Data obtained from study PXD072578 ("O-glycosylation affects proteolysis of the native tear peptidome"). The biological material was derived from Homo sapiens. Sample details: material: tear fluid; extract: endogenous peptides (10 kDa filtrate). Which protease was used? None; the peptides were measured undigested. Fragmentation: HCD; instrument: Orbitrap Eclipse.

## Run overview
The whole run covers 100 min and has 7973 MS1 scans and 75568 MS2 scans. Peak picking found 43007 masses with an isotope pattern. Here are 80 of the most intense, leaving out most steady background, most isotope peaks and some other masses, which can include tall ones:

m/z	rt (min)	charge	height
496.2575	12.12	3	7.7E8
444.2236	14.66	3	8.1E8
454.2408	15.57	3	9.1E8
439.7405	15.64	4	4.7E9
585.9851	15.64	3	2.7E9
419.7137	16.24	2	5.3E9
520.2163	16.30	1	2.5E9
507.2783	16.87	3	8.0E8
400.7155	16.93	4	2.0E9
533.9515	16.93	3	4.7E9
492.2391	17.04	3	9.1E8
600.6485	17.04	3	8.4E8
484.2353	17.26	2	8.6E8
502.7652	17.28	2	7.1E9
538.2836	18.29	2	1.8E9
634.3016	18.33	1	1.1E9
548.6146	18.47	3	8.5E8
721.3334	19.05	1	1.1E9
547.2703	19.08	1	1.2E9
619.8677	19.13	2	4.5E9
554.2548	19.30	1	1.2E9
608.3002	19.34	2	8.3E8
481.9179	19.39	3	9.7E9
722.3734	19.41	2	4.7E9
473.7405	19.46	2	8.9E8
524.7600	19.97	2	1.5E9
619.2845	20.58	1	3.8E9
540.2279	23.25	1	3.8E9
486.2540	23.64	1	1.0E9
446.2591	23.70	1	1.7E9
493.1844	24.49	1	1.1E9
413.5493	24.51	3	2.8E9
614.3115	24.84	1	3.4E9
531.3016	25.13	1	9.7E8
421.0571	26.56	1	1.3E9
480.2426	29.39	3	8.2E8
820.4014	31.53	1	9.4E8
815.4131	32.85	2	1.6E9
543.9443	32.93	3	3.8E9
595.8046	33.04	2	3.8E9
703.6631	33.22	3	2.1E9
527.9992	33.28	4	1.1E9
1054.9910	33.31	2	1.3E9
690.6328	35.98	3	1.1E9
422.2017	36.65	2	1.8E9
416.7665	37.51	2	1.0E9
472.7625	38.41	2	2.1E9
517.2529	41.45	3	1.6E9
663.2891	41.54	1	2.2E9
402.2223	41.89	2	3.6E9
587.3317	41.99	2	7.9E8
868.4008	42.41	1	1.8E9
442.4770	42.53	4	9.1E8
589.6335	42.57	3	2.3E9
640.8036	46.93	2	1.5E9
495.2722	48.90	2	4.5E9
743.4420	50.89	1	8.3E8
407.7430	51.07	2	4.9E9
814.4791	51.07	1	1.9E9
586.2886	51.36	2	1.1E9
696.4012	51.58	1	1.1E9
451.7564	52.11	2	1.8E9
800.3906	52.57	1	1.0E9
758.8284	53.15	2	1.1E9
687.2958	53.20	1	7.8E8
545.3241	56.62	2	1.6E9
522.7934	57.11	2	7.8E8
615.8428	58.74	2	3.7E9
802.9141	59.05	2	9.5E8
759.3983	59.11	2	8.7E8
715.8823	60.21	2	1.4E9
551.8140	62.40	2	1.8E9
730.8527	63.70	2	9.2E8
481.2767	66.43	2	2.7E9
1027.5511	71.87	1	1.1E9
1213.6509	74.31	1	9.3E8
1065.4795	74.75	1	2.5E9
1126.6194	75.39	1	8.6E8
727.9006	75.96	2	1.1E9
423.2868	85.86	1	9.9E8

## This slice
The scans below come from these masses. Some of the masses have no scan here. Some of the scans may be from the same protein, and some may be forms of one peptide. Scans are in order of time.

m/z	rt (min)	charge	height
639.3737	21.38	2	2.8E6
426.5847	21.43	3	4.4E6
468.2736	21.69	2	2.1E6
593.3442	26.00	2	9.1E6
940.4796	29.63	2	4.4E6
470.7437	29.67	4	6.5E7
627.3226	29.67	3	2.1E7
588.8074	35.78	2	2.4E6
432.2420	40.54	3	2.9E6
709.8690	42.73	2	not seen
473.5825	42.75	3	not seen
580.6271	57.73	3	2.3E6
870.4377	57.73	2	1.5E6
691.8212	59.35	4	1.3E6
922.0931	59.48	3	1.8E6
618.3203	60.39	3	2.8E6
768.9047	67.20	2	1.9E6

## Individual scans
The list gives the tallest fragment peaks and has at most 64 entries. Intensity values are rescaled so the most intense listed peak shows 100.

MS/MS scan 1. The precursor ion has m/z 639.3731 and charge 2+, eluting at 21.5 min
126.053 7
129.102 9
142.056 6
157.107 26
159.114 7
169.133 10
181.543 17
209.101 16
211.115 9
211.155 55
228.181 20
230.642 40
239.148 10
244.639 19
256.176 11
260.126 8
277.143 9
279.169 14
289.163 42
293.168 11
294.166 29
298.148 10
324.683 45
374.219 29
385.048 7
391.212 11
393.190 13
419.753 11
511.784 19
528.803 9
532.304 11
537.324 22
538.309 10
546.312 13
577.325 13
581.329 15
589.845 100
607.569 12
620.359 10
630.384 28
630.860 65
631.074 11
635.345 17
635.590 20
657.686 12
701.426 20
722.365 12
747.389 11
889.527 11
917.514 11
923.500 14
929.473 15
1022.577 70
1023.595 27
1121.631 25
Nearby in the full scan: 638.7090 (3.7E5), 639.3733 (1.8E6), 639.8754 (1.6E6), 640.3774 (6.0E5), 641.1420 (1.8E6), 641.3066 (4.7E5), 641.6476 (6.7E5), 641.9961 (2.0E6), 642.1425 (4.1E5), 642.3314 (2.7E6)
Sequences that fit:
1. RVPSHAVVARSV (near certain, 99%)
From: Lactotransferrin (LTF, P02788)
Marked peaks:
126.053 7 unassigned
129.102 9 unassigned
142.056 6 unassigned
157.107 26 unassigned
159.114 7 unassigned
169.133 10 unassigned
181.543 17 unassigned
209.101 16 unassigned
211.115 9 unassigned
211.155 55 unassigned
228.181 20 a2
230.642 40 unassigned
239.148 10 b2-NH3
244.639 19 unassigned
256.176 11 b2
260.126 8 unassigned
277.143 9 unassigned
279.169 14 unassigned
289.163 42 unassigned
293.168 11 unassigned
294.166 29 unassigned
298.148 10 unassigned
324.683 45 b6++
374.219 29 b7++
385.048 7 unassigned
391.212 11 unassigned
393.190 13 PSHA internal
419.753 11 y8++
511.784 19 y10++
528.803 9 b10-NH3++
532.304 11 unassigned
537.324 22 b10++
538.309 10 unassigned
546.312 13 unassigned
577.325 13 b5
581.329 15 unassigned
589.845 100 unassigned
607.569 12 unassigned
620.359 10 unassigned
630.384 28 y6
630.860 65 prec-NH3++
631.074 11 unassigned
635.345 17 unassigned
635.590 20 unassigned
657.686 12 unassigned
701.426 20 y7
722.365 12 unassigned
747.389 11 unassigned
889.527 11 unassigned
917.514 11 b9
923.500 14 unassigned
929.473 15 unassigned
1022.577 70 y10
1023.595 27 unassigned
1121.631 25 y11

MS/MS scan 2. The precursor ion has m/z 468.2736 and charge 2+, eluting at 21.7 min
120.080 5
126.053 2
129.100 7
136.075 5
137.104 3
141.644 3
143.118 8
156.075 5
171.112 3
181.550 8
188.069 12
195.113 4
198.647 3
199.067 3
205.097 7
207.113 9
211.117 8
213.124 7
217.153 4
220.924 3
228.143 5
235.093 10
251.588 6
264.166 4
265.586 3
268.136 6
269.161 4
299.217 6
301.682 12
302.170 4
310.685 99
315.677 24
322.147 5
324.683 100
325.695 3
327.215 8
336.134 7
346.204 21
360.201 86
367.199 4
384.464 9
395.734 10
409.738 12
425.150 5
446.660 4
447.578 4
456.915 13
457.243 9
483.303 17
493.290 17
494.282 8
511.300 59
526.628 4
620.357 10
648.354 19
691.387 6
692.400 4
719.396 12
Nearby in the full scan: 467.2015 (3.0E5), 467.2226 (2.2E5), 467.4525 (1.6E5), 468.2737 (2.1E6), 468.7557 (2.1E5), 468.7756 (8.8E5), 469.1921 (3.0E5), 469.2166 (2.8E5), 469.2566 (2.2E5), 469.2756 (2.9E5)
Sequences that fit:
1. ARVPSHAVV (very likely, 90%)
From: Lactotransferrin (LTF, P02788)
Marked peaks:
120.080 5 unassigned
126.053 2 unassigned
129.100 7 unassigned
136.075 5 unassigned
137.104 3 unassigned
141.644 3 unassigned
143.118 8 AV-CO internal
156.075 5 unassigned
171.112 3 AV internal
181.550 8 unassigned
188.069 12 unassigned
195.113 4 unassigned
198.647 3 unassigned
199.067 3 unassigned
205.097 7 unassigned
207.113 9 unassigned
211.117 8 b2-NH3
213.124 7 unassigned
217.153 4 y2
220.924 3 unassigned
228.143 5 b2
235.093 10 unassigned
251.588 6 unassigned
264.166 4 unassigned
265.586 3 unassigned
268.136 6 unassigned
269.161 4 unassigned
299.217 6 a3
301.682 12 unassigned
302.170 4 unassigned
310.685 99 unassigned
315.677 24 b6-H2O++
322.147 5 unassigned
324.683 100 b6++
325.695 3 unassigned
327.215 8 b3
336.134 7 unassigned
346.204 21 unassigned
360.201 86 b7++
367.199 4 unassigned
384.464 9 unassigned
395.734 10 unassigned
409.738 12 b8++
425.150 5 unassigned
446.660 4 unassigned
447.578 4 unassigned
456.915 13 unassigned
457.243 9 unassigned
483.303 17 a5
493.290 17 b5-H2O
494.282 8 b5-NH3
511.300 59 b5
526.628 4 unassigned
620.357 10 unassigned
648.354 19 b6
691.387 6 unassigned
692.400 4 unassigned
719.396 12 b7

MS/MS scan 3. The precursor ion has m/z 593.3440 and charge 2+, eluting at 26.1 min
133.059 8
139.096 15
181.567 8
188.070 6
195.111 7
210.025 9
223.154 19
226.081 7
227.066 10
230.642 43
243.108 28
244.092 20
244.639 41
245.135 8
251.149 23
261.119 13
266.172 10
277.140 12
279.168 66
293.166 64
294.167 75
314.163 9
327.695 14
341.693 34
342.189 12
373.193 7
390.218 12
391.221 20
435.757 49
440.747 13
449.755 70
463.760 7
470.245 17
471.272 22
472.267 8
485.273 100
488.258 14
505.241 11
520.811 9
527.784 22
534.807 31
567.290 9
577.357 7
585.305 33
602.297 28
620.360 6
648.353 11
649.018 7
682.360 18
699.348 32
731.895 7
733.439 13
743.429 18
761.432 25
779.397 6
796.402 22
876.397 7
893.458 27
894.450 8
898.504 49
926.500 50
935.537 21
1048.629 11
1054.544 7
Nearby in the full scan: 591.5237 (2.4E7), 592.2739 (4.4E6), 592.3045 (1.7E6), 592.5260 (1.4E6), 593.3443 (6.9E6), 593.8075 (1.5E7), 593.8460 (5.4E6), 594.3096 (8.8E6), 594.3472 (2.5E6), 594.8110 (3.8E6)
Against scan 2, this peptide measures about 250.14 Da heavier. Moved by the same mass, divided by the ion's charge: scan 2's b3 to 577.357 (b5 here), b5 to 761.432 (b7 here), b6 to 898.504 (b8 here), b6++ to 449.755 (b8++ here), b7++ to 485.273 (b9++ here).
Sequences that fit:
1. HLARVPSHAVV (near certain, 99%)
From: Lactotransferrin (LTF, P02788)
Marked peaks:
133.059 8 unassigned
139.096 15 unassigned
181.567 8 unassigned
188.070 6 unassigned
195.111 7 unassigned
210.025 9 unassigned
223.154 19 a2
226.081 7 unassigned
227.066 10 unassigned
230.642 43 unassigned
243.108 28 unassigned
244.092 20 unassigned
244.639 41 unassigned
245.135 8 unassigned
251.149 23 b2
261.119 13 unassigned
266.172 10 unassigned
277.140 12 unassigned
279.168 66 unassigned
293.166 64 unassigned
294.167 75 unassigned
314.163 9 unassigned
327.695 14 unassigned
341.693 34 unassigned
342.189 12 unassigned
373.193 7 unassigned
390.218 12 unassigned
391.221 20 unassigned
435.757 49 unassigned
440.747 13 b8-H2O++
449.755 70 b8++
463.760 7 unassigned
470.245 17 unassigned
471.272 22 unassigned
472.267 8 unassigned
485.273 100 b9++
488.258 14 unassigned
505.241 11 unassigned
520.811 9 unassigned
527.784 22 unassigned
534.807 31 b10++
567.290 9 unassigned
577.357 7 b5
585.305 33 unassigned
602.297 28 unassigned
620.360 6 unassigned
648.353 11 unassigned
649.018 7 unassigned
682.360 18 unassigned
699.348 32 unassigned
731.895 7 unassigned
733.439 13 unassigned
743.429 18 b7-H2O
761.432 25 b7
779.397 6 unassigned
796.402 22 unassigned
876.397 7 unassigned
893.458 27 unassigned
894.450 8 unassigned
898.504 49 b8
926.500 50 unassigned
935.537 21 y9
1048.629 11 y10
1054.544 7 unassigned

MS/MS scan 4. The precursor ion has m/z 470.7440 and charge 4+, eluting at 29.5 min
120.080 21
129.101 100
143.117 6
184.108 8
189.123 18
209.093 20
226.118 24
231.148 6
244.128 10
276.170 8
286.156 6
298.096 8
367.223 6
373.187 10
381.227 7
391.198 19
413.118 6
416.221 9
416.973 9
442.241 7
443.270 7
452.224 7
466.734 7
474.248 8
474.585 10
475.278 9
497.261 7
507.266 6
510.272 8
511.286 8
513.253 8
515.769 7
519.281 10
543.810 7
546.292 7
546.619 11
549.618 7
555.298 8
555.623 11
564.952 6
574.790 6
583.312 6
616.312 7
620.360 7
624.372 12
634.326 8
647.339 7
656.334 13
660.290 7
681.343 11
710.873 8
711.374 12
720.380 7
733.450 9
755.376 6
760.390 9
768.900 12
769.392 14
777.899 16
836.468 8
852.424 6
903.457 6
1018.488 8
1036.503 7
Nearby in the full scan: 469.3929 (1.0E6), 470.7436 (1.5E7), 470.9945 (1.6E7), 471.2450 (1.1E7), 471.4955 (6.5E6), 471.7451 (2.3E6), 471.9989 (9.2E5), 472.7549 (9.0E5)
Sequences that fit:
1. DKFKDC(+57.02)HLARVPSHAV (near certain, 98%)
From: Lactotransferrin (LTF, P02788)
Marked peaks:
120.080 21 immonium F
129.101 100 unassigned
143.117 6 unassigned
184.108 8 unassigned
189.123 18 y2
209.093 20 unassigned
226.118 24 b2-H2O
231.148 6 unassigned
244.128 10 b2
276.170 8 unassigned
286.156 6 unassigned
298.096 8 unassigned
367.223 6 unassigned
373.187 10 b3-H2O
381.227 7 unassigned
391.198 19 b3
413.118 6 unassigned
416.221 9 y11+++
416.973 9 unassigned
442.241 7 unassigned
443.270 7 unassigned
452.224 7 unassigned
466.734 7 unassigned
474.248 8 unassigned
474.585 10 unassigned
475.278 9 y9++
497.261 7 y13+++
507.266 6 unassigned
510.272 8 y5
511.286 8 unassigned
513.253 8 unassigned
515.769 7 unassigned
519.281 10 unassigned
543.810 7 y10++
546.292 7 y14+++
546.619 11 unassigned
549.618 7 unassigned
555.298 8 unassigned
555.623 11 unassigned
564.952 6 unassigned
574.790 6 unassigned
583.312 6 unassigned
616.312 7 b5-H2O
620.360 7 unassigned
624.372 12 unassigned
634.326 8 b5
647.339 7 unassigned
656.334 13 unassigned
660.290 7 unassigned
681.343 11 y12++
710.873 8 unassigned
711.374 12 unassigned
720.380 7 unassigned
733.450 9 unassigned
755.376 6 unassigned
760.390 9 unassigned
768.900 12 b13-H2O++
769.392 14 b13-NH3++
777.899 16 b13++
836.468 8 y8
852.424 6 unassigned
903.457 6 unassigned
1018.488 8 unassigned
1036.503 7 unassigned

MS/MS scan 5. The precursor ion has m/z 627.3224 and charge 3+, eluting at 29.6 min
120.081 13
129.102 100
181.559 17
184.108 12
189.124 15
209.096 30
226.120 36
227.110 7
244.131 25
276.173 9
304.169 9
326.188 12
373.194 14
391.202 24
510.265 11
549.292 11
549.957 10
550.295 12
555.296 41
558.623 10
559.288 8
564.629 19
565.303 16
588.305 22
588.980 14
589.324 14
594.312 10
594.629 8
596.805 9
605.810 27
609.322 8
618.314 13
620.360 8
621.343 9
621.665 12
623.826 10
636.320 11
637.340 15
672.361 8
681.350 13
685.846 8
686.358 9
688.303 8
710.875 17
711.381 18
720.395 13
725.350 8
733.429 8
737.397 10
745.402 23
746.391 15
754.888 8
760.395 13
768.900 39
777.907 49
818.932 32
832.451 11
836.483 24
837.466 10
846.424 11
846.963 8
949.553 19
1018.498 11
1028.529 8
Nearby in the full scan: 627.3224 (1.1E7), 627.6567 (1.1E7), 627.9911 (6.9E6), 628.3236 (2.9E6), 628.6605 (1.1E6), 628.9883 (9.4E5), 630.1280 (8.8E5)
Same neutral mass as scan 4, in a different charge state and at about the same time. Shared peaks include that scan's b2, b3, b13++, y2, y5, y8 and y12++.
Sequences that fit:
1. DKFKDC(+57.02)HLARVPSHAV (near certain, 99%)
From: Lactotransferrin (LTF, P02788)
Marked peaks:
120.081 13 immonium F
129.102 100 unassigned
181.559 17 unassigned
184.108 12 unassigned
189.124 15 y2
209.096 30 unassigned
226.120 36 b2-H2O
227.110 7 unassigned
244.131 25 b2
276.173 9 unassigned
304.169 9 unassigned
326.188 12 y3
373.194 14 b3-H2O
391.202 24 b3
510.265 11 y5
549.292 11 unassigned
549.957 10 unassigned
550.295 12 unassigned
555.296 41 unassigned
558.623 10 unassigned
559.288 8 unassigned
564.629 19 unassigned
565.303 16 unassigned
588.305 22 unassigned
588.980 14 unassigned
589.324 14 unassigned
594.312 10 unassigned
594.629 8 unassigned
596.805 9 unassigned
605.810 27 unassigned
609.322 8 unassigned
618.314 13 unassigned
620.360 8 unassigned
621.343 9 unassigned
621.665 12 prec-NH3+++
623.826 10 y11++
636.320 11 b10++
637.340 15 unassigned
672.361 8 unassigned
681.350 13 y12++
685.846 8 b11++
686.358 9 unassigned
688.303 8 unassigned
710.875 17 unassigned
711.381 18 unassigned
720.395 13 unassigned
725.350 8 unassigned
733.429 8 unassigned
737.397 10 unassigned
745.402 23 y13++
746.391 15 unassigned
754.888 8 unassigned
760.395 13 unassigned
768.900 39 b13-H2O++
777.907 49 b13++
818.932 32 y14++
832.451 11 unassigned
836.483 24 y8
837.466 10 unassigned
846.424 11 b14++
846.963 8 unassigned
949.553 19 y9
1018.498 11 unassigned
1028.529 8 unassigned

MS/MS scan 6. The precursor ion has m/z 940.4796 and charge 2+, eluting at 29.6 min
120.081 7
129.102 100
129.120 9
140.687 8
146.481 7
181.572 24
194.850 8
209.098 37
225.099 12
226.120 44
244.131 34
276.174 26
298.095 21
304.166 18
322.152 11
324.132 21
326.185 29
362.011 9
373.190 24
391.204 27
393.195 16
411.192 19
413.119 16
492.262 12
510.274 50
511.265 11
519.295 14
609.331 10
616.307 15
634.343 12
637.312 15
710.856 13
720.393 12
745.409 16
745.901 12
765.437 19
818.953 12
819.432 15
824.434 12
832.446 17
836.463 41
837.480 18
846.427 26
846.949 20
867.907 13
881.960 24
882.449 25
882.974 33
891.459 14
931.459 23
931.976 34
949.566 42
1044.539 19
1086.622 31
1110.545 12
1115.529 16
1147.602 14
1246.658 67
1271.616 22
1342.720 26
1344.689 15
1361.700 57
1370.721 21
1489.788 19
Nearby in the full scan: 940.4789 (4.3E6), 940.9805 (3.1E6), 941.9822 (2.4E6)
Same neutral mass as scan 5, at another charge and at about the same time. Shared peaks include scan 5's b2, b3, b14++, y3, y5, y8 and y9.
Sequences that fit:
1. DKFKDC(+57.02)HLARVPSHAV (near certain, 99%)
From: Lactotransferrin (LTF, P02788)
Marked peaks:
120.081 7 immonium F
129.102 100 unassigned
129.120 9 unassigned
140.687 8 unassigned
146.481 7 unassigned
181.572 24 unassigned
194.850 8 unassigned
209.098 37 unassigned
225.099 12 SH internal
226.120 44 b2-H2O
244.131 34 b2
276.174 26 KF internal
298.095 21 unassigned
304.166 18 unassigned
322.152 11 PSH internal
324.132 21 unassigned
326.185 29 y3
362.011 9 unassigned
373.190 24 b3-H2O
391.204 27 b3
393.195 16 unassigned
411.192 19 unassigned
413.119 16 unassigned
492.262 12 y5-H2O
510.274 50 y5
511.265 11 unassigned
519.295 14 b4
609.331 10 y6
616.307 15 b5-H2O
634.343 12 unassigned
637.312 15 unassigned
710.856 13 unassigned
720.393 12 unassigned
745.409 16 unassigned
745.901 12 unassigned
765.437 19 y7
818.953 12 unassigned
819.432 15 y8-NH3
824.434 12 unassigned
832.446 17 unassigned
836.463 41 y8
837.480 18 unassigned
846.427 26 b14++
846.949 20 unassigned
867.907 13 unassigned
881.960 24 b15++
882.449 25 unassigned
882.974 33 y15++
891.459 14 unassigned
931.459 23 unassigned
931.976 34 prec-NH3++
949.566 42 y9
1044.539 19 unassigned
1086.622 31 y10
1110.545 12 unassigned
1115.529 16 b9
1147.602 14 unassigned
1246.658 67 y11
1271.616 22 b10
1342.720 26 a11
1344.689 15 unassigned
1361.700 57 y12
1370.721 21 b11
1489.788 19 y13

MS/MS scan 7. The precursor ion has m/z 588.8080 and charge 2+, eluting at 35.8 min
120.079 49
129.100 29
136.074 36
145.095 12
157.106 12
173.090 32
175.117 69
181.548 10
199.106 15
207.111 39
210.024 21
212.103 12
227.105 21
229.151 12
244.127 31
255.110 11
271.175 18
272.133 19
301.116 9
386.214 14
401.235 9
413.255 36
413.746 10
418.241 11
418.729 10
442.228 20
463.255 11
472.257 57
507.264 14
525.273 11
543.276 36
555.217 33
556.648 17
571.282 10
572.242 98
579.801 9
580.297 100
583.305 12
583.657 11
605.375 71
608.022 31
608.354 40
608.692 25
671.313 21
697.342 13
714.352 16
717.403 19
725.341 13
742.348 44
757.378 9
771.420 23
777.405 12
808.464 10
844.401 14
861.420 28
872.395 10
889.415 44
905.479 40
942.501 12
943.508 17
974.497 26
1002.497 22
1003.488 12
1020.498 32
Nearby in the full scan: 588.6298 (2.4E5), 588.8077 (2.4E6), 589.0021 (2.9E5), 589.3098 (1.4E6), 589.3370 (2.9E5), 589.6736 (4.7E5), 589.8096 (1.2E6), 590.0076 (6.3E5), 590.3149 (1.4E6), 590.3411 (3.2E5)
Sequences that fit:
1. RDGAGDVAFIR (near certain, 99%)
From: Lactotransferrin (LTF, P02788)
Marked peaks:
120.079 49 immonium F
129.100 29 unassigned
136.074 36 unassigned
145.095 12 unassigned
157.106 12 y1-H2O
173.090 32 unassigned
175.117 69 y1
181.548 10 unassigned
199.106 15 unassigned
207.111 39 unassigned
210.024 21 unassigned
212.103 12 unassigned
227.105 21 unassigned
229.151 12 unassigned
244.127 31 unassigned
255.110 11 b2-NH3
271.175 18 y2-NH3
272.133 19 b2
301.116 9 unassigned
386.214 14 unassigned
401.235 9 unassigned
413.255 36 unassigned
413.746 10 unassigned
418.241 11 y3-NH3
418.729 10 unassigned
442.228 20 unassigned
463.255 11 unassigned
472.257 57 unassigned
507.264 14 unassigned
525.273 11 unassigned
543.276 36 unassigned
555.217 33 b6-NH3
556.648 17 unassigned
571.282 10 unassigned
572.242 98 b6
579.801 9 prec-H2O++
580.297 100 prec-NH3++
583.305 12 unassigned
583.657 11 unassigned
605.375 71 y5
608.022 31 unassigned
608.354 40 unassigned
608.692 25 unassigned
671.313 21 b7
697.342 13 unassigned
714.352 16 a8
717.403 19 unassigned
725.341 13 unassigned
742.348 44 b8
757.378 9 unassigned
771.420 23 unassigned
777.405 12 unassigned
808.464 10 unassigned
844.401 14 unassigned
861.420 28 a9
872.395 10 b9-NH3
889.415 44 b9
905.479 40 y9
942.501 12 unassigned
943.508 17 unassigned
974.497 26 a10
1002.497 22 b10
1003.488 12 y10-NH3
1020.498 32 y10

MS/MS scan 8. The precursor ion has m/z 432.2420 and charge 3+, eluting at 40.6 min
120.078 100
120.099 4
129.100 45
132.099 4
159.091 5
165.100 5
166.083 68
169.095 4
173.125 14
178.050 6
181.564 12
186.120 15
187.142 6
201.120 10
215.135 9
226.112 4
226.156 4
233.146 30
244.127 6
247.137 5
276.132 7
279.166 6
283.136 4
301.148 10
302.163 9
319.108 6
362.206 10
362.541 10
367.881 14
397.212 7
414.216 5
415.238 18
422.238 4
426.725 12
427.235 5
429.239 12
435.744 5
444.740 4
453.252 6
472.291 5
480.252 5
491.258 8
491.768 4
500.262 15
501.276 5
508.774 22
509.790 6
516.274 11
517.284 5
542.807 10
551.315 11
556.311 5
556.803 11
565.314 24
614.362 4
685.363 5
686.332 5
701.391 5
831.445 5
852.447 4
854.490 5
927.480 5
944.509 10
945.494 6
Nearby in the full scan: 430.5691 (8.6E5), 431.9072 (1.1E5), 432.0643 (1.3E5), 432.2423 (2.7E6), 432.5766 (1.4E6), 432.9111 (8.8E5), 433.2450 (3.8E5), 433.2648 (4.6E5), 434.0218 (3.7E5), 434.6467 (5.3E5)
Sequences that fit:
1. GKDKSPKFQLF (near certain, 99%)
From: Lactotransferrin (LTF, P02788)
Marked peaks:
120.078 100 immonium F
120.099 4 unassigned
129.100 45 unassigned
132.099 4 unassigned
159.091 5 unassigned
165.100 5 unassigned
166.083 68 y1
169.095 4 b2-NH3
173.125 14 unassigned
178.050 6 unassigned
181.564 12 unassigned
186.120 15 b2
187.142 6 unassigned
201.120 10 unassigned
215.135 9 unassigned
226.112 4 unassigned
226.156 4 unassigned
233.146 30 unassigned
244.127 6 KD internal
247.137 5 unassigned
276.132 7 FQ internal
279.166 6 y2
283.136 4 b3-H2O
301.148 10 b3
302.163 9 unassigned
319.108 6 unassigned
362.206 10 b7-H2O++
362.541 10 unassigned
367.881 14 unassigned
397.212 7 unassigned
414.216 5 unassigned
415.238 18 unassigned
422.238 4 unassigned
426.725 12 unassigned
427.235 5 unassigned
429.239 12 b4
435.744 5 b8-H2O++
444.740 4 b8++
453.252 6 unassigned
472.291 5 unassigned
480.252 5 unassigned
491.258 8 unassigned
491.768 4 unassigned
500.262 15 b9-NH3++
501.276 5 PKFQ internal
508.774 22 b9++
509.790 6 unassigned
516.274 11 b5
517.284 5 unassigned
542.807 10 unassigned
551.315 11 unassigned
556.311 5 b10-H2O++
556.803 11 b10-NH3++
565.314 24 b10++
614.362 4 PKFQL internal
685.363 5 unassigned
686.332 5 unassigned
701.391 5 unassigned
831.445 5 unassigned
852.447 4 unassigned
854.490 5 unassigned
927.480 5 unassigned
944.509 10 unassigned
945.494 6 unassigned

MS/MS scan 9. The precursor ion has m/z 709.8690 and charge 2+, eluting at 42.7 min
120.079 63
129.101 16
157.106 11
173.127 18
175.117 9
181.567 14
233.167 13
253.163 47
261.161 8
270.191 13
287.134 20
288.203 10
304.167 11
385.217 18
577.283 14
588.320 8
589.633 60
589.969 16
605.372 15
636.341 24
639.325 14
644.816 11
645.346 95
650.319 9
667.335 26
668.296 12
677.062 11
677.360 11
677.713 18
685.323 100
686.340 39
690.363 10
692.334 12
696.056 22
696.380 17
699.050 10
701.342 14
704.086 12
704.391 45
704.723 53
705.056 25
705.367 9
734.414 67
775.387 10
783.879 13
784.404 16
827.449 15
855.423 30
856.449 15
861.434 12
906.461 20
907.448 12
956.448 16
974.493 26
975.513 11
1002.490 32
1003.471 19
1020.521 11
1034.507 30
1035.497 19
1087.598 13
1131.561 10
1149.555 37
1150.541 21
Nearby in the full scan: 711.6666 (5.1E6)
Sequences that fit:
1. LRDGAGDVAFIRE (near certain, 99%)
From: Lactotransferrin (LTF, P02788)
Marked peaks:
120.079 63 immonium F
129.101 16 unassigned
157.106 11 unassigned
173.127 18 unassigned
175.117 9 unassigned
181.567 14 unassigned
233.167 13 unassigned
253.163 47 b2-NH3
261.161 8 unassigned
270.191 13 b2
287.134 20 y2-NH3
288.203 10 unassigned
304.167 11 unassigned
385.217 18 b3
577.283 14 unassigned
588.320 8 unassigned
589.633 60 unassigned
589.969 16 unassigned
605.372 15 unassigned
636.341 24 b12++
639.325 14 unassigned
644.816 11 y12-NH3++
645.346 95 unassigned
650.319 9 unassigned
667.335 26 unassigned
668.296 12 b7-NH3
677.062 11 unassigned
677.360 11 unassigned
677.713 18 unassigned
685.323 100 b7
686.340 39 unassigned
690.363 10 unassigned
692.334 12 unassigned
696.056 22 unassigned
696.380 17 unassigned
699.050 10 unassigned
701.342 14 unassigned
704.086 12 unassigned
704.391 45 unassigned
704.723 53 unassigned
705.056 25 unassigned
705.367 9 unassigned
734.414 67 y6
775.387 10 unassigned
783.879 13 unassigned
784.404 16 unassigned
827.449 15 unassigned
855.423 30 b9
856.449 15 unassigned
861.434 12 unassigned
906.461 20 y8
907.448 12 unassigned
956.448 16 unassigned
974.493 26 a10
975.513 11 unassigned
1002.490 32 b10
1003.471 19 unassigned
1020.521 11 unassigned
1034.507 30 y10
1035.497 19 unassigned
1087.598 13 unassigned
1131.561 10 unassigned
1149.555 37 y11
1150.541 21 unassigned

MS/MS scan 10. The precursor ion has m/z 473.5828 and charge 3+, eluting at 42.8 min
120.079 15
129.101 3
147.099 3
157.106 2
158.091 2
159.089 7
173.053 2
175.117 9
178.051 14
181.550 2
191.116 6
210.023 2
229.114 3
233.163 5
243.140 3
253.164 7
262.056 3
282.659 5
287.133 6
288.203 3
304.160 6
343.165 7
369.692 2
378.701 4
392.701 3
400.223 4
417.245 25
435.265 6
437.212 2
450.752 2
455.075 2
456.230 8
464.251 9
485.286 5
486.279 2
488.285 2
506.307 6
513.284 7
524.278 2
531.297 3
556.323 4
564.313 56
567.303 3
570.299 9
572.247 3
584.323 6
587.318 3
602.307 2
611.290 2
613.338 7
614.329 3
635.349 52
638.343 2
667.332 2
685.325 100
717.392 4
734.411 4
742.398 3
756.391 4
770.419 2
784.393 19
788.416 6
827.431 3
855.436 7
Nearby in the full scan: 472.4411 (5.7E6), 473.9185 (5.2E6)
Sequences that fit:
1. LRDGAGDVAFIRE (near certain, 99%)
From: Lactotransferrin (LTF, P02788)
Marked peaks:
120.079 15 immonium F
129.101 3 unassigned
147.099 3 unassigned
157.106 2 unassigned
158.091 2 unassigned
159.089 7 unassigned
173.053 2 unassigned
175.117 9 unassigned
178.051 14 unassigned
181.550 2 unassigned
191.116 6 unassigned
210.023 2 unassigned
229.114 3 unassigned
233.163 5 unassigned
243.140 3 unassigned
253.164 7 b2-NH3
262.056 3 unassigned
282.659 5 y4++
287.133 6 y2-NH3
288.203 3 unassigned
304.160 6 y2
343.165 7 b7++
369.692 2 unassigned
378.701 4 unassigned
392.701 3 b8++
400.223 4 unassigned
417.245 25 y3
435.265 6 unassigned
437.212 2 unassigned
450.752 2 unassigned
455.075 2 unassigned
456.230 8 unassigned
464.251 9 unassigned
485.286 5 unassigned
486.279 2 unassigned
488.285 2 unassigned
506.307 6 unassigned
513.284 7 unassigned
524.278 2 unassigned
531.297 3 unassigned
556.323 4 unassigned
564.313 56 y4
567.303 3 unassigned
570.299 9 b6
572.247 3 unassigned
584.323 6 unassigned
587.318 3 unassigned
602.307 2 unassigned
611.290 2 unassigned
613.338 7 unassigned
614.329 3 unassigned
635.349 52 y5
638.343 2 unassigned
667.332 2 unassigned
685.325 100 b7
717.392 4 y6-NH3
734.411 4 unassigned
742.398 3 unassigned
756.391 4 unassigned
770.419 2 unassigned
784.393 19 b8
788.416 6 unassigned
827.431 3 a9
855.436 7 b9

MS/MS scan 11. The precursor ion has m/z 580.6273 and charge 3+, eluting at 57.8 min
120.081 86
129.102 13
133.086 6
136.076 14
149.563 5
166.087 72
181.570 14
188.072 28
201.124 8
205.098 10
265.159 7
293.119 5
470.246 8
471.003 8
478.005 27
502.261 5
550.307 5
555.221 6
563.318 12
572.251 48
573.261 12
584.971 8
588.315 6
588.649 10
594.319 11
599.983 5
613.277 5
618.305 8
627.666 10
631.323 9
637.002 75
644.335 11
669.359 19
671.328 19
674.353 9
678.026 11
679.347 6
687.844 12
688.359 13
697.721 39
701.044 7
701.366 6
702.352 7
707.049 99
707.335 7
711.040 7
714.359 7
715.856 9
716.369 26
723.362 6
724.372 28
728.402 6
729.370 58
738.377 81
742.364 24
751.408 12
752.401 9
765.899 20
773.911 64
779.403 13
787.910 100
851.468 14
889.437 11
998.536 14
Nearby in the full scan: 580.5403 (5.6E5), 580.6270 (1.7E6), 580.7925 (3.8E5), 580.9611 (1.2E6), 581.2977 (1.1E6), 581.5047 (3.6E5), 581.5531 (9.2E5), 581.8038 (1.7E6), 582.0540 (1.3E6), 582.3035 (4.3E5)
Compared with scan 7, this peptide measures about 563.26 Da heavier. Recurring here: scan 7's b6, b7 and b8. Moved by the same mass: scan 7's y1 to 738.377 (y6 here).
Sequences that fit:
1. RDGAGDVAFIRESTVF (near certain, 99%)
From: Lactotransferrin (LTF, P02788)
Marked peaks:
120.081 86 immonium F
129.102 13 unassigned
133.086 6 unassigned
136.076 14 unassigned
149.563 5 unassigned
166.087 72 y1
181.570 14 unassigned
188.072 28 unassigned
201.124 8 unassigned
205.098 10 unassigned
265.159 7 y2
293.119 5 unassigned
470.246 8 unassigned
471.003 8 unassigned
478.005 27 unassigned
502.261 5 unassigned
550.307 5 unassigned
555.221 6 b6-NH3
563.318 12 unassigned
572.251 48 b6
573.261 12 unassigned
584.971 8 unassigned
588.315 6 unassigned
588.649 10 unassigned
594.319 11 unassigned
599.983 5 unassigned
613.277 5 unassigned
618.305 8 unassigned
627.666 10 unassigned
631.323 9 unassigned
637.002 75 unassigned
644.335 11 b12++
669.359 19 unassigned
671.328 19 b7
674.353 9 unassigned
678.026 11 unassigned
679.347 6 unassigned
687.844 12 b13++
688.359 13 unassigned
697.721 39 unassigned
701.044 7 unassigned
701.366 6 unassigned
702.352 7 unassigned
707.049 99 unassigned
707.335 7 unassigned
711.040 7 unassigned
714.359 7 a8
715.856 9 unassigned
716.369 26 unassigned
723.362 6 unassigned
724.372 28 unassigned
728.402 6 unassigned
729.370 58 b14-H2O++
738.377 81 y6
742.364 24 b8
751.408 12 unassigned
752.401 9 unassigned
765.899 20 unassigned
773.911 64 unassigned
779.403 13 b15-NH3++
787.910 100 b15++
851.468 14 y7
889.437 11 b9
998.536 14 y8

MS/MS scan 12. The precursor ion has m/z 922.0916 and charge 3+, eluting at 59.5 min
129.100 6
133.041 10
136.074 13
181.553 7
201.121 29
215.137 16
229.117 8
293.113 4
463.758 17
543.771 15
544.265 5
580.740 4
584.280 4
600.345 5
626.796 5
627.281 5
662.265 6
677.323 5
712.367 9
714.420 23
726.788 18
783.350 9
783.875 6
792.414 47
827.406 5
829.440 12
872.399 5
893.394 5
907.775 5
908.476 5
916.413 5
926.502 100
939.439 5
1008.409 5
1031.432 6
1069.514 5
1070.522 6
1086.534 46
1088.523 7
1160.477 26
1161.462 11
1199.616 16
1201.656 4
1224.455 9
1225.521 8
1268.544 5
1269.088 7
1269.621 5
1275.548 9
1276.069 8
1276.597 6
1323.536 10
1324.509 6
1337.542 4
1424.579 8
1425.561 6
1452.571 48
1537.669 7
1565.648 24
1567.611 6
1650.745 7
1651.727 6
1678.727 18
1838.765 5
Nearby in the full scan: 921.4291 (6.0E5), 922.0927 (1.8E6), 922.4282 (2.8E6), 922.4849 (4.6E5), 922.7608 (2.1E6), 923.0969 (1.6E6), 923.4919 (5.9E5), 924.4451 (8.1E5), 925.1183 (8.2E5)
Sequences that fit:
1. DLSDEAERDEYELLC(+57.02)PDNTRKPV (near certain, 99%)
From: Lactotransferrin (LTF, P02788)
Marked peaks:
129.100 6 unassigned
133.041 10 immonium C(cam)
136.074 13 immonium Y
181.553 7 unassigned
201.121 29 a2
215.137 16 y2
229.117 8 b2
293.113 4 EY internal
463.758 17 y8++
543.771 15 y9++
544.265 5 unassigned
580.740 4 b10++
584.280 4 PDNTR internal
600.345 5 unassigned
626.796 5 unassigned
627.281 5 unassigned
662.265 6 b11++
677.323 5 unassigned
712.367 9 y12-H2O++
714.420 23 y6
726.788 18 b12++
783.350 9 unassigned
783.875 6 unassigned
792.414 47 unassigned
827.406 5 unassigned
829.440 12 y7
872.399 5 unassigned
893.394 5 unassigned
907.775 5 unassigned
908.476 5 unassigned
916.413 5 b8
926.502 100 y8
939.439 5 unassigned
1008.409 5 unassigned
1031.432 6 b9
1069.514 5 y9-NH3
1070.522 6 y9-NH3 iso1
1086.534 46 y9
1088.523 7 unassigned
1160.477 26 b10
1161.462 11 unassigned
1199.616 16 y10
1201.656 4 unassigned
1224.455 9 unassigned
1225.521 8 unassigned
1268.544 5 unassigned
1269.088 7 unassigned
1269.621 5 unassigned
1275.548 9 unassigned
1276.069 8 unassigned
1276.597 6 unassigned
1323.536 10 b11
1324.509 6 unassigned
1337.542 4 unassigned
1424.579 8 a12
1425.561 6 unassigned
1452.571 48 b12
1537.669 7 a13
1565.648 24 b13
1567.611 6 unassigned
1650.745 7 a14
1651.727 6 unassigned
1678.727 18 b14
1838.765 5 b15

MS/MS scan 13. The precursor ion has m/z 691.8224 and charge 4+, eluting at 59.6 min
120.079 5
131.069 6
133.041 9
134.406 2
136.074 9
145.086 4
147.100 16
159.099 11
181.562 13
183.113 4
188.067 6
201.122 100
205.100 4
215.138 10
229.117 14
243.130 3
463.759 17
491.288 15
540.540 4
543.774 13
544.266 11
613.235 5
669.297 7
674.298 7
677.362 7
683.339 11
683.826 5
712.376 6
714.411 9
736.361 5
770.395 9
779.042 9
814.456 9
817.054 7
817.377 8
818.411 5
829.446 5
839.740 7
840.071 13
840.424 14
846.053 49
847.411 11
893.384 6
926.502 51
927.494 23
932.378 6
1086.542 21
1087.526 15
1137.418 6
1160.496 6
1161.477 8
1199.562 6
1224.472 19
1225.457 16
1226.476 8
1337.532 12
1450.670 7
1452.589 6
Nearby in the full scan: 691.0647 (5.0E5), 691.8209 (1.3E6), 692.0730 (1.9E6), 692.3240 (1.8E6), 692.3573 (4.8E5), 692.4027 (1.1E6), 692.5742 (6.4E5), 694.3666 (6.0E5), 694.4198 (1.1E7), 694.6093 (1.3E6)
Same neutral mass as scan 12, in a different charge state and at about the same time. Shared peaks include that scan's b2, b12, y2, y7, y8, y8++, y9 and y9++.
Sequences that fit:
1. DLSDEAERDEYELLC(+57.02)PDNTRKPV (very likely, 90%)
From: Lactotransferrin (LTF, P02788)
Marked peaks:
120.079 5 unassigned
131.069 6 unassigned
133.041 9 unassigned
134.406 2 unassigned
136.074 9 immonium Y
145.086 4 unassigned
147.100 16 unassigned
159.099 11 unassigned
181.562 13 unassigned
183.113 4 unassigned
188.067 6 unassigned
201.122 100 a2
205.100 4 unassigned
215.138 10 y2
229.117 14 b2
243.130 3 unassigned
463.759 17 y8++
491.288 15 unassigned
540.540 4 unassigned
543.774 13 y9++
544.266 11 unassigned
613.235 5 b6-H2O
669.297 7 unassigned
674.298 7 unassigned
677.362 7 unassigned
683.339 11 unassigned
683.826 5 unassigned
712.376 6 y12-H2O++
714.411 9 unassigned
736.361 5 unassigned
770.395 9 unassigned
779.042 9 unassigned
814.456 9 unassigned
817.054 7 y20+++
817.377 8 unassigned
818.411 5 unassigned
829.446 5 y7
839.740 7 unassigned
840.071 13 unassigned
840.424 14 unassigned
846.053 49 y21+++
847.411 11 unassigned
893.384 6 unassigned
926.502 51 y8
927.494 23 unassigned
932.378 6 unassigned
1086.542 21 y9
1087.526 15 unassigned
1137.418 6 unassigned
1160.496 6 unassigned
1161.477 8 unassigned
1199.562 6 unassigned
1224.472 19 unassigned
1225.457 16 unassigned
1226.476 8 unassigned
1337.532 12 unassigned
1450.670 7 unassigned
1452.589 6 b12

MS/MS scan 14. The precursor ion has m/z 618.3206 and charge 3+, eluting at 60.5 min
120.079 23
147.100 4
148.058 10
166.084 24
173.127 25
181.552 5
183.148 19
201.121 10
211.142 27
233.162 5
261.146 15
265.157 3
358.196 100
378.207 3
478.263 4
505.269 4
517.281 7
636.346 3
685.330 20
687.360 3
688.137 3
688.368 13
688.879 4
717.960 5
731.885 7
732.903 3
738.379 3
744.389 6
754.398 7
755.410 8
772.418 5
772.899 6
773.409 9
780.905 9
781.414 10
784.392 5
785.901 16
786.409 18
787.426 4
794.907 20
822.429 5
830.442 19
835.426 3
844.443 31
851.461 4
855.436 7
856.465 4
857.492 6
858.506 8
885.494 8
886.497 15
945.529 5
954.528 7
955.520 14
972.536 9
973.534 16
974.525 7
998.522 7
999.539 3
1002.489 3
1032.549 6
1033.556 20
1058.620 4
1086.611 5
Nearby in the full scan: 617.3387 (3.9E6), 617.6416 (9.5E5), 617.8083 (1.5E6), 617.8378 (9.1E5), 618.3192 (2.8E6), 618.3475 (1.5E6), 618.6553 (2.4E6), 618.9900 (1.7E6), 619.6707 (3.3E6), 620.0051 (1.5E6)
Relative to scan 11, the neutral mass is about 113.08 Da heavier. Recurring here: that scan's y1, y2, y6, y7 and y8. Moved by the same mass, divided by the ion's charge: scan 11's b6 to 685.330 (b7 here), b7 to 784.392 (b8 here), b8 to 855.436 (b9 here), b13++ to 744.389 (b14++ here), b15++ to 844.443 (b16++ here).
Sequences that fit:
1. LRDGAGDVAFIRESTVF (near certain, 99%)
From: Lactotransferrin (LTF, P02788)
Marked peaks:
120.079 23 immonium F
147.100 4 unassigned
148.058 10 unassigned
166.084 24 y1
173.127 25 unassigned
181.552 5 unassigned
183.148 19 unassigned
201.121 10 unassigned
211.142 27 unassigned
233.162 5 unassigned
261.146 15 unassigned
265.157 3 y2
358.196 100 unassigned
378.207 3 unassigned
478.263 4 unassigned
505.269 4 unassigned
517.281 7 unassigned
636.346 3 b12++
685.330 20 b7
687.360 3 unassigned
688.137 3 unassigned
688.368 13 unassigned
688.879 4 unassigned
717.960 5 unassigned
731.885 7 unassigned
732.903 3 unassigned
738.379 3 y6
744.389 6 b14++
754.398 7 unassigned
755.410 8 unassigned
772.418 5 unassigned
772.899 6 unassigned
773.409 9 unassigned
780.905 9 unassigned
781.414 10 unassigned
784.392 5 b8
785.901 16 b15-H2O++
786.409 18 b15-NH3++
787.426 4 unassigned
794.907 20 b15++
822.429 5 unassigned
830.442 19 unassigned
835.426 3 b16-H2O++
844.443 31 b16++
851.461 4 y7
855.436 7 b9
856.465 4 unassigned
857.492 6 unassigned
858.506 8 unassigned
885.494 8 unassigned
886.497 15 unassigned
945.529 5 unassigned
954.528 7 unassigned
955.520 14 unassigned
972.536 9 unassigned
973.534 16 unassigned
974.525 7 unassigned
998.522 7 y8
999.539 3 unassigned
1002.489 3 b10
1032.549 6 unassigned
1033.556 20 unassigned
1058.620 4 unassigned
1086.611 5 unassigned

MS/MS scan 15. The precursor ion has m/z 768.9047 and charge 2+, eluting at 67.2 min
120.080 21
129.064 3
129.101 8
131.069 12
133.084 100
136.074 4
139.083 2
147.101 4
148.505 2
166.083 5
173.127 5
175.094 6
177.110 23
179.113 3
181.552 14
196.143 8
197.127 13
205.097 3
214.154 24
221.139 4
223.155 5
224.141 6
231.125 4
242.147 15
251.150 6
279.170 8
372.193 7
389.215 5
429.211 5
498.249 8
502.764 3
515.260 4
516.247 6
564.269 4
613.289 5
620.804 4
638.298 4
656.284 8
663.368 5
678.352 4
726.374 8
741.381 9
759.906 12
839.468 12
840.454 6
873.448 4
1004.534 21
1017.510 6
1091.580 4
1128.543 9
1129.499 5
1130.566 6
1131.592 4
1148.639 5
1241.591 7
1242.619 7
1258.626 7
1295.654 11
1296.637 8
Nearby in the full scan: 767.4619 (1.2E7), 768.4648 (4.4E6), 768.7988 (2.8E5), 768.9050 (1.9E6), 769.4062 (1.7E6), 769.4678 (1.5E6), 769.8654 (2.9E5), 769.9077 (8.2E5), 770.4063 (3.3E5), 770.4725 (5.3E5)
Sequences that fit:
1. QLFGSPSGQKDLLF (very likely, 90%)
From: Lactotransferrin (LTF, P02788)
Marked peaks:
120.080 21 immonium F
129.064 3 unassigned
129.101 8 unassigned
131.069 12 unassigned
133.084 100 unassigned
136.074 4 unassigned
139.083 2 unassigned
147.101 4 unassigned
148.505 2 unassigned
166.083 5 y1
173.127 5 unassigned
175.094 6 unassigned
177.110 23 unassigned
179.113 3 unassigned
181.552 14 unassigned
196.143 8 unassigned
197.127 13 unassigned
205.097 3 unassigned
214.154 24 a2
221.139 4 unassigned
223.155 5 unassigned
224.141 6 b2-H2O
231.125 4 unassigned
242.147 15 b2
251.150 6 unassigned
279.170 8 y2
372.193 7 b3-NH3
389.215 5 b3
429.211 5 b4-NH3
498.249 8 unassigned
502.764 3 y9++
515.260 4 b5-H2O
516.247 6 b5-NH3
564.269 4 b11-H2O++
613.289 5 b6-NH3
620.804 4 b12-H2O++
638.298 4 unassigned
656.284 8 unassigned
663.368 5 unassigned
678.352 4 unassigned
726.374 8 unassigned
741.381 9 unassigned
759.906 12 prec-H2O++
839.468 12 unassigned
840.454 6 unassigned
873.448 4 unassigned
1004.534 21 y9
1017.510 6 unassigned
1091.580 4 y10
1128.543 9 b11-NH3
1129.499 5 unassigned
1130.566 6 y11-H2O
1131.592 4 unassigned
1148.639 5 unassigned
1241.591 7 b12-NH3
1242.619 7 unassigned
1258.626 7 b12
1295.654 11 y12
1296.637 8 unassigned

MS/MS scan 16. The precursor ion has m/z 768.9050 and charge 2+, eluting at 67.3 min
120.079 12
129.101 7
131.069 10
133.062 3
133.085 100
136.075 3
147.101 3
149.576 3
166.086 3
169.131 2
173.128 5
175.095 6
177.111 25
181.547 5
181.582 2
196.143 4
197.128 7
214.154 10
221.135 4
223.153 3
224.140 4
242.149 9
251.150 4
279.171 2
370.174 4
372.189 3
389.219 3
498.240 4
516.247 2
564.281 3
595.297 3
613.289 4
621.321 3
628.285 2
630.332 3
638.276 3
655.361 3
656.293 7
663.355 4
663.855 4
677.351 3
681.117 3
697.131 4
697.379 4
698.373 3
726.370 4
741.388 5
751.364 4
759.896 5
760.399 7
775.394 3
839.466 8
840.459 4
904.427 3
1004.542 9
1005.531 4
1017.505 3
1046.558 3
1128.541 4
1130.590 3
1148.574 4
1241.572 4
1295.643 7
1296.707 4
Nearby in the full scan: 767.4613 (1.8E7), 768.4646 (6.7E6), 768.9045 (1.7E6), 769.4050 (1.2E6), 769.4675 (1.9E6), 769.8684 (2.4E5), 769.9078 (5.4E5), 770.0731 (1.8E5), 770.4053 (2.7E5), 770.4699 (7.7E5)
Same precursor as scan 15 and at about the same time. Recurring here: scan 15's b2, b3, y1, y2, y9 and y12.
Sequences that fit:
1. QLFGSPSGQKDLLF (very likely, 90%)
From: Lactotransferrin (LTF, P02788)
Marked peaks:
120.079 12 immonium F
129.101 7 unassigned
131.069 10 unassigned
133.062 3 unassigned
133.085 100 unassigned
136.075 3 unassigned
147.101 3 unassigned
149.576 3 unassigned
166.086 3 y1
169.131 2 unassigned
173.128 5 unassigned
175.095 6 unassigned
177.111 25 unassigned
181.547 5 unassigned
181.582 2 unassigned
196.143 4 unassigned
197.128 7 unassigned
214.154 10 a2
221.135 4 unassigned
223.153 3 unassigned
224.140 4 b2-H2O
242.149 9 b2
251.150 4 unassigned
279.171 2 y2
370.174 4 PSGQ internal
372.189 3 b3-NH3
389.219 3 b3
498.240 4 unassigned
516.247 2 b5-NH3
564.281 3 b11-H2O++
595.297 3 unassigned
613.289 4 b6-NH3
621.321 3 b12-NH3++
628.285 2 unassigned
630.332 3 b6
638.276 3 unassigned
655.361 3 unassigned
656.293 7 unassigned
663.355 4 unassigned
663.855 4 unassigned
677.351 3 b13-H2O++
681.117 3 unassigned
697.131 4 unassigned
697.379 4 unassigned
698.373 3 unassigned
726.370 4 unassigned
741.388 5 unassigned
751.364 4 unassigned
759.896 5 prec-H2O++
760.399 7 prec-NH3++
775.394 3 unassigned
839.466 8 unassigned
840.459 4 unassigned
904.427 3 unassigned
1004.542 9 y9
1005.531 4 unassigned
1017.505 3 unassigned
1046.558 3 unassigned
1128.541 4 b11-NH3
1130.590 3 y11-H2O
1148.574 4 y11
1241.572 4 unassigned
1295.643 7 y12
1296.707 4 unassigned

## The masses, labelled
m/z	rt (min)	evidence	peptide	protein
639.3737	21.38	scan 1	RVPSHAVVARSV	LTF
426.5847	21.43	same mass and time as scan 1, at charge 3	RVPSHAVVARSV	LTF
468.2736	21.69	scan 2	ARVPSHAVV	LTF
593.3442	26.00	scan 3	HLARVPSHAVV	LTF
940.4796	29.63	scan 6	DKFKDC(+57.02)HLARVPSHAV	LTF
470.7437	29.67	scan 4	DKFKDC(+57.02)HLARVPSHAV	LTF
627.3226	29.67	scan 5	DKFKDC(+57.02)HLARVPSHAV	LTF
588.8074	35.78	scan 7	RDGAGDVAFIR	LTF
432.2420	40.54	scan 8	GKDKSPKFQLF	LTF
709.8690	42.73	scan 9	LRDGAGDVAFIRE	LTF
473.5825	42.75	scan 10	LRDGAGDVAFIRE	LTF
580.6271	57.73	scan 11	RDGAGDVAFIRESTVF	LTF
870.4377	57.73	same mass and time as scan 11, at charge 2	RDGAGDVAFIRESTVF	LTF
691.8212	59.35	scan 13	DLSDEAERDEYELLC(+57.02)PDNTRKPV	LTF
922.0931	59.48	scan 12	DLSDEAERDEYELLC(+57.02)PDNTRKPV	LTF
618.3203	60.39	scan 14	LRDGAGDVAFIRESTVF	LTF
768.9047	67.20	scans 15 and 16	QLFGSPSGQKDLLF	LTF

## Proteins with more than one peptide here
- Scans 1, 2, 3, 4, 5, 6, 7, 8, 9, 10, 11, 12, 13, 14, 15 and 16: 11 peptides of Lactotransferrin (LTF, P02788). These scans cover residues 218-234, 236-279 and 298-319 of its 710 residues.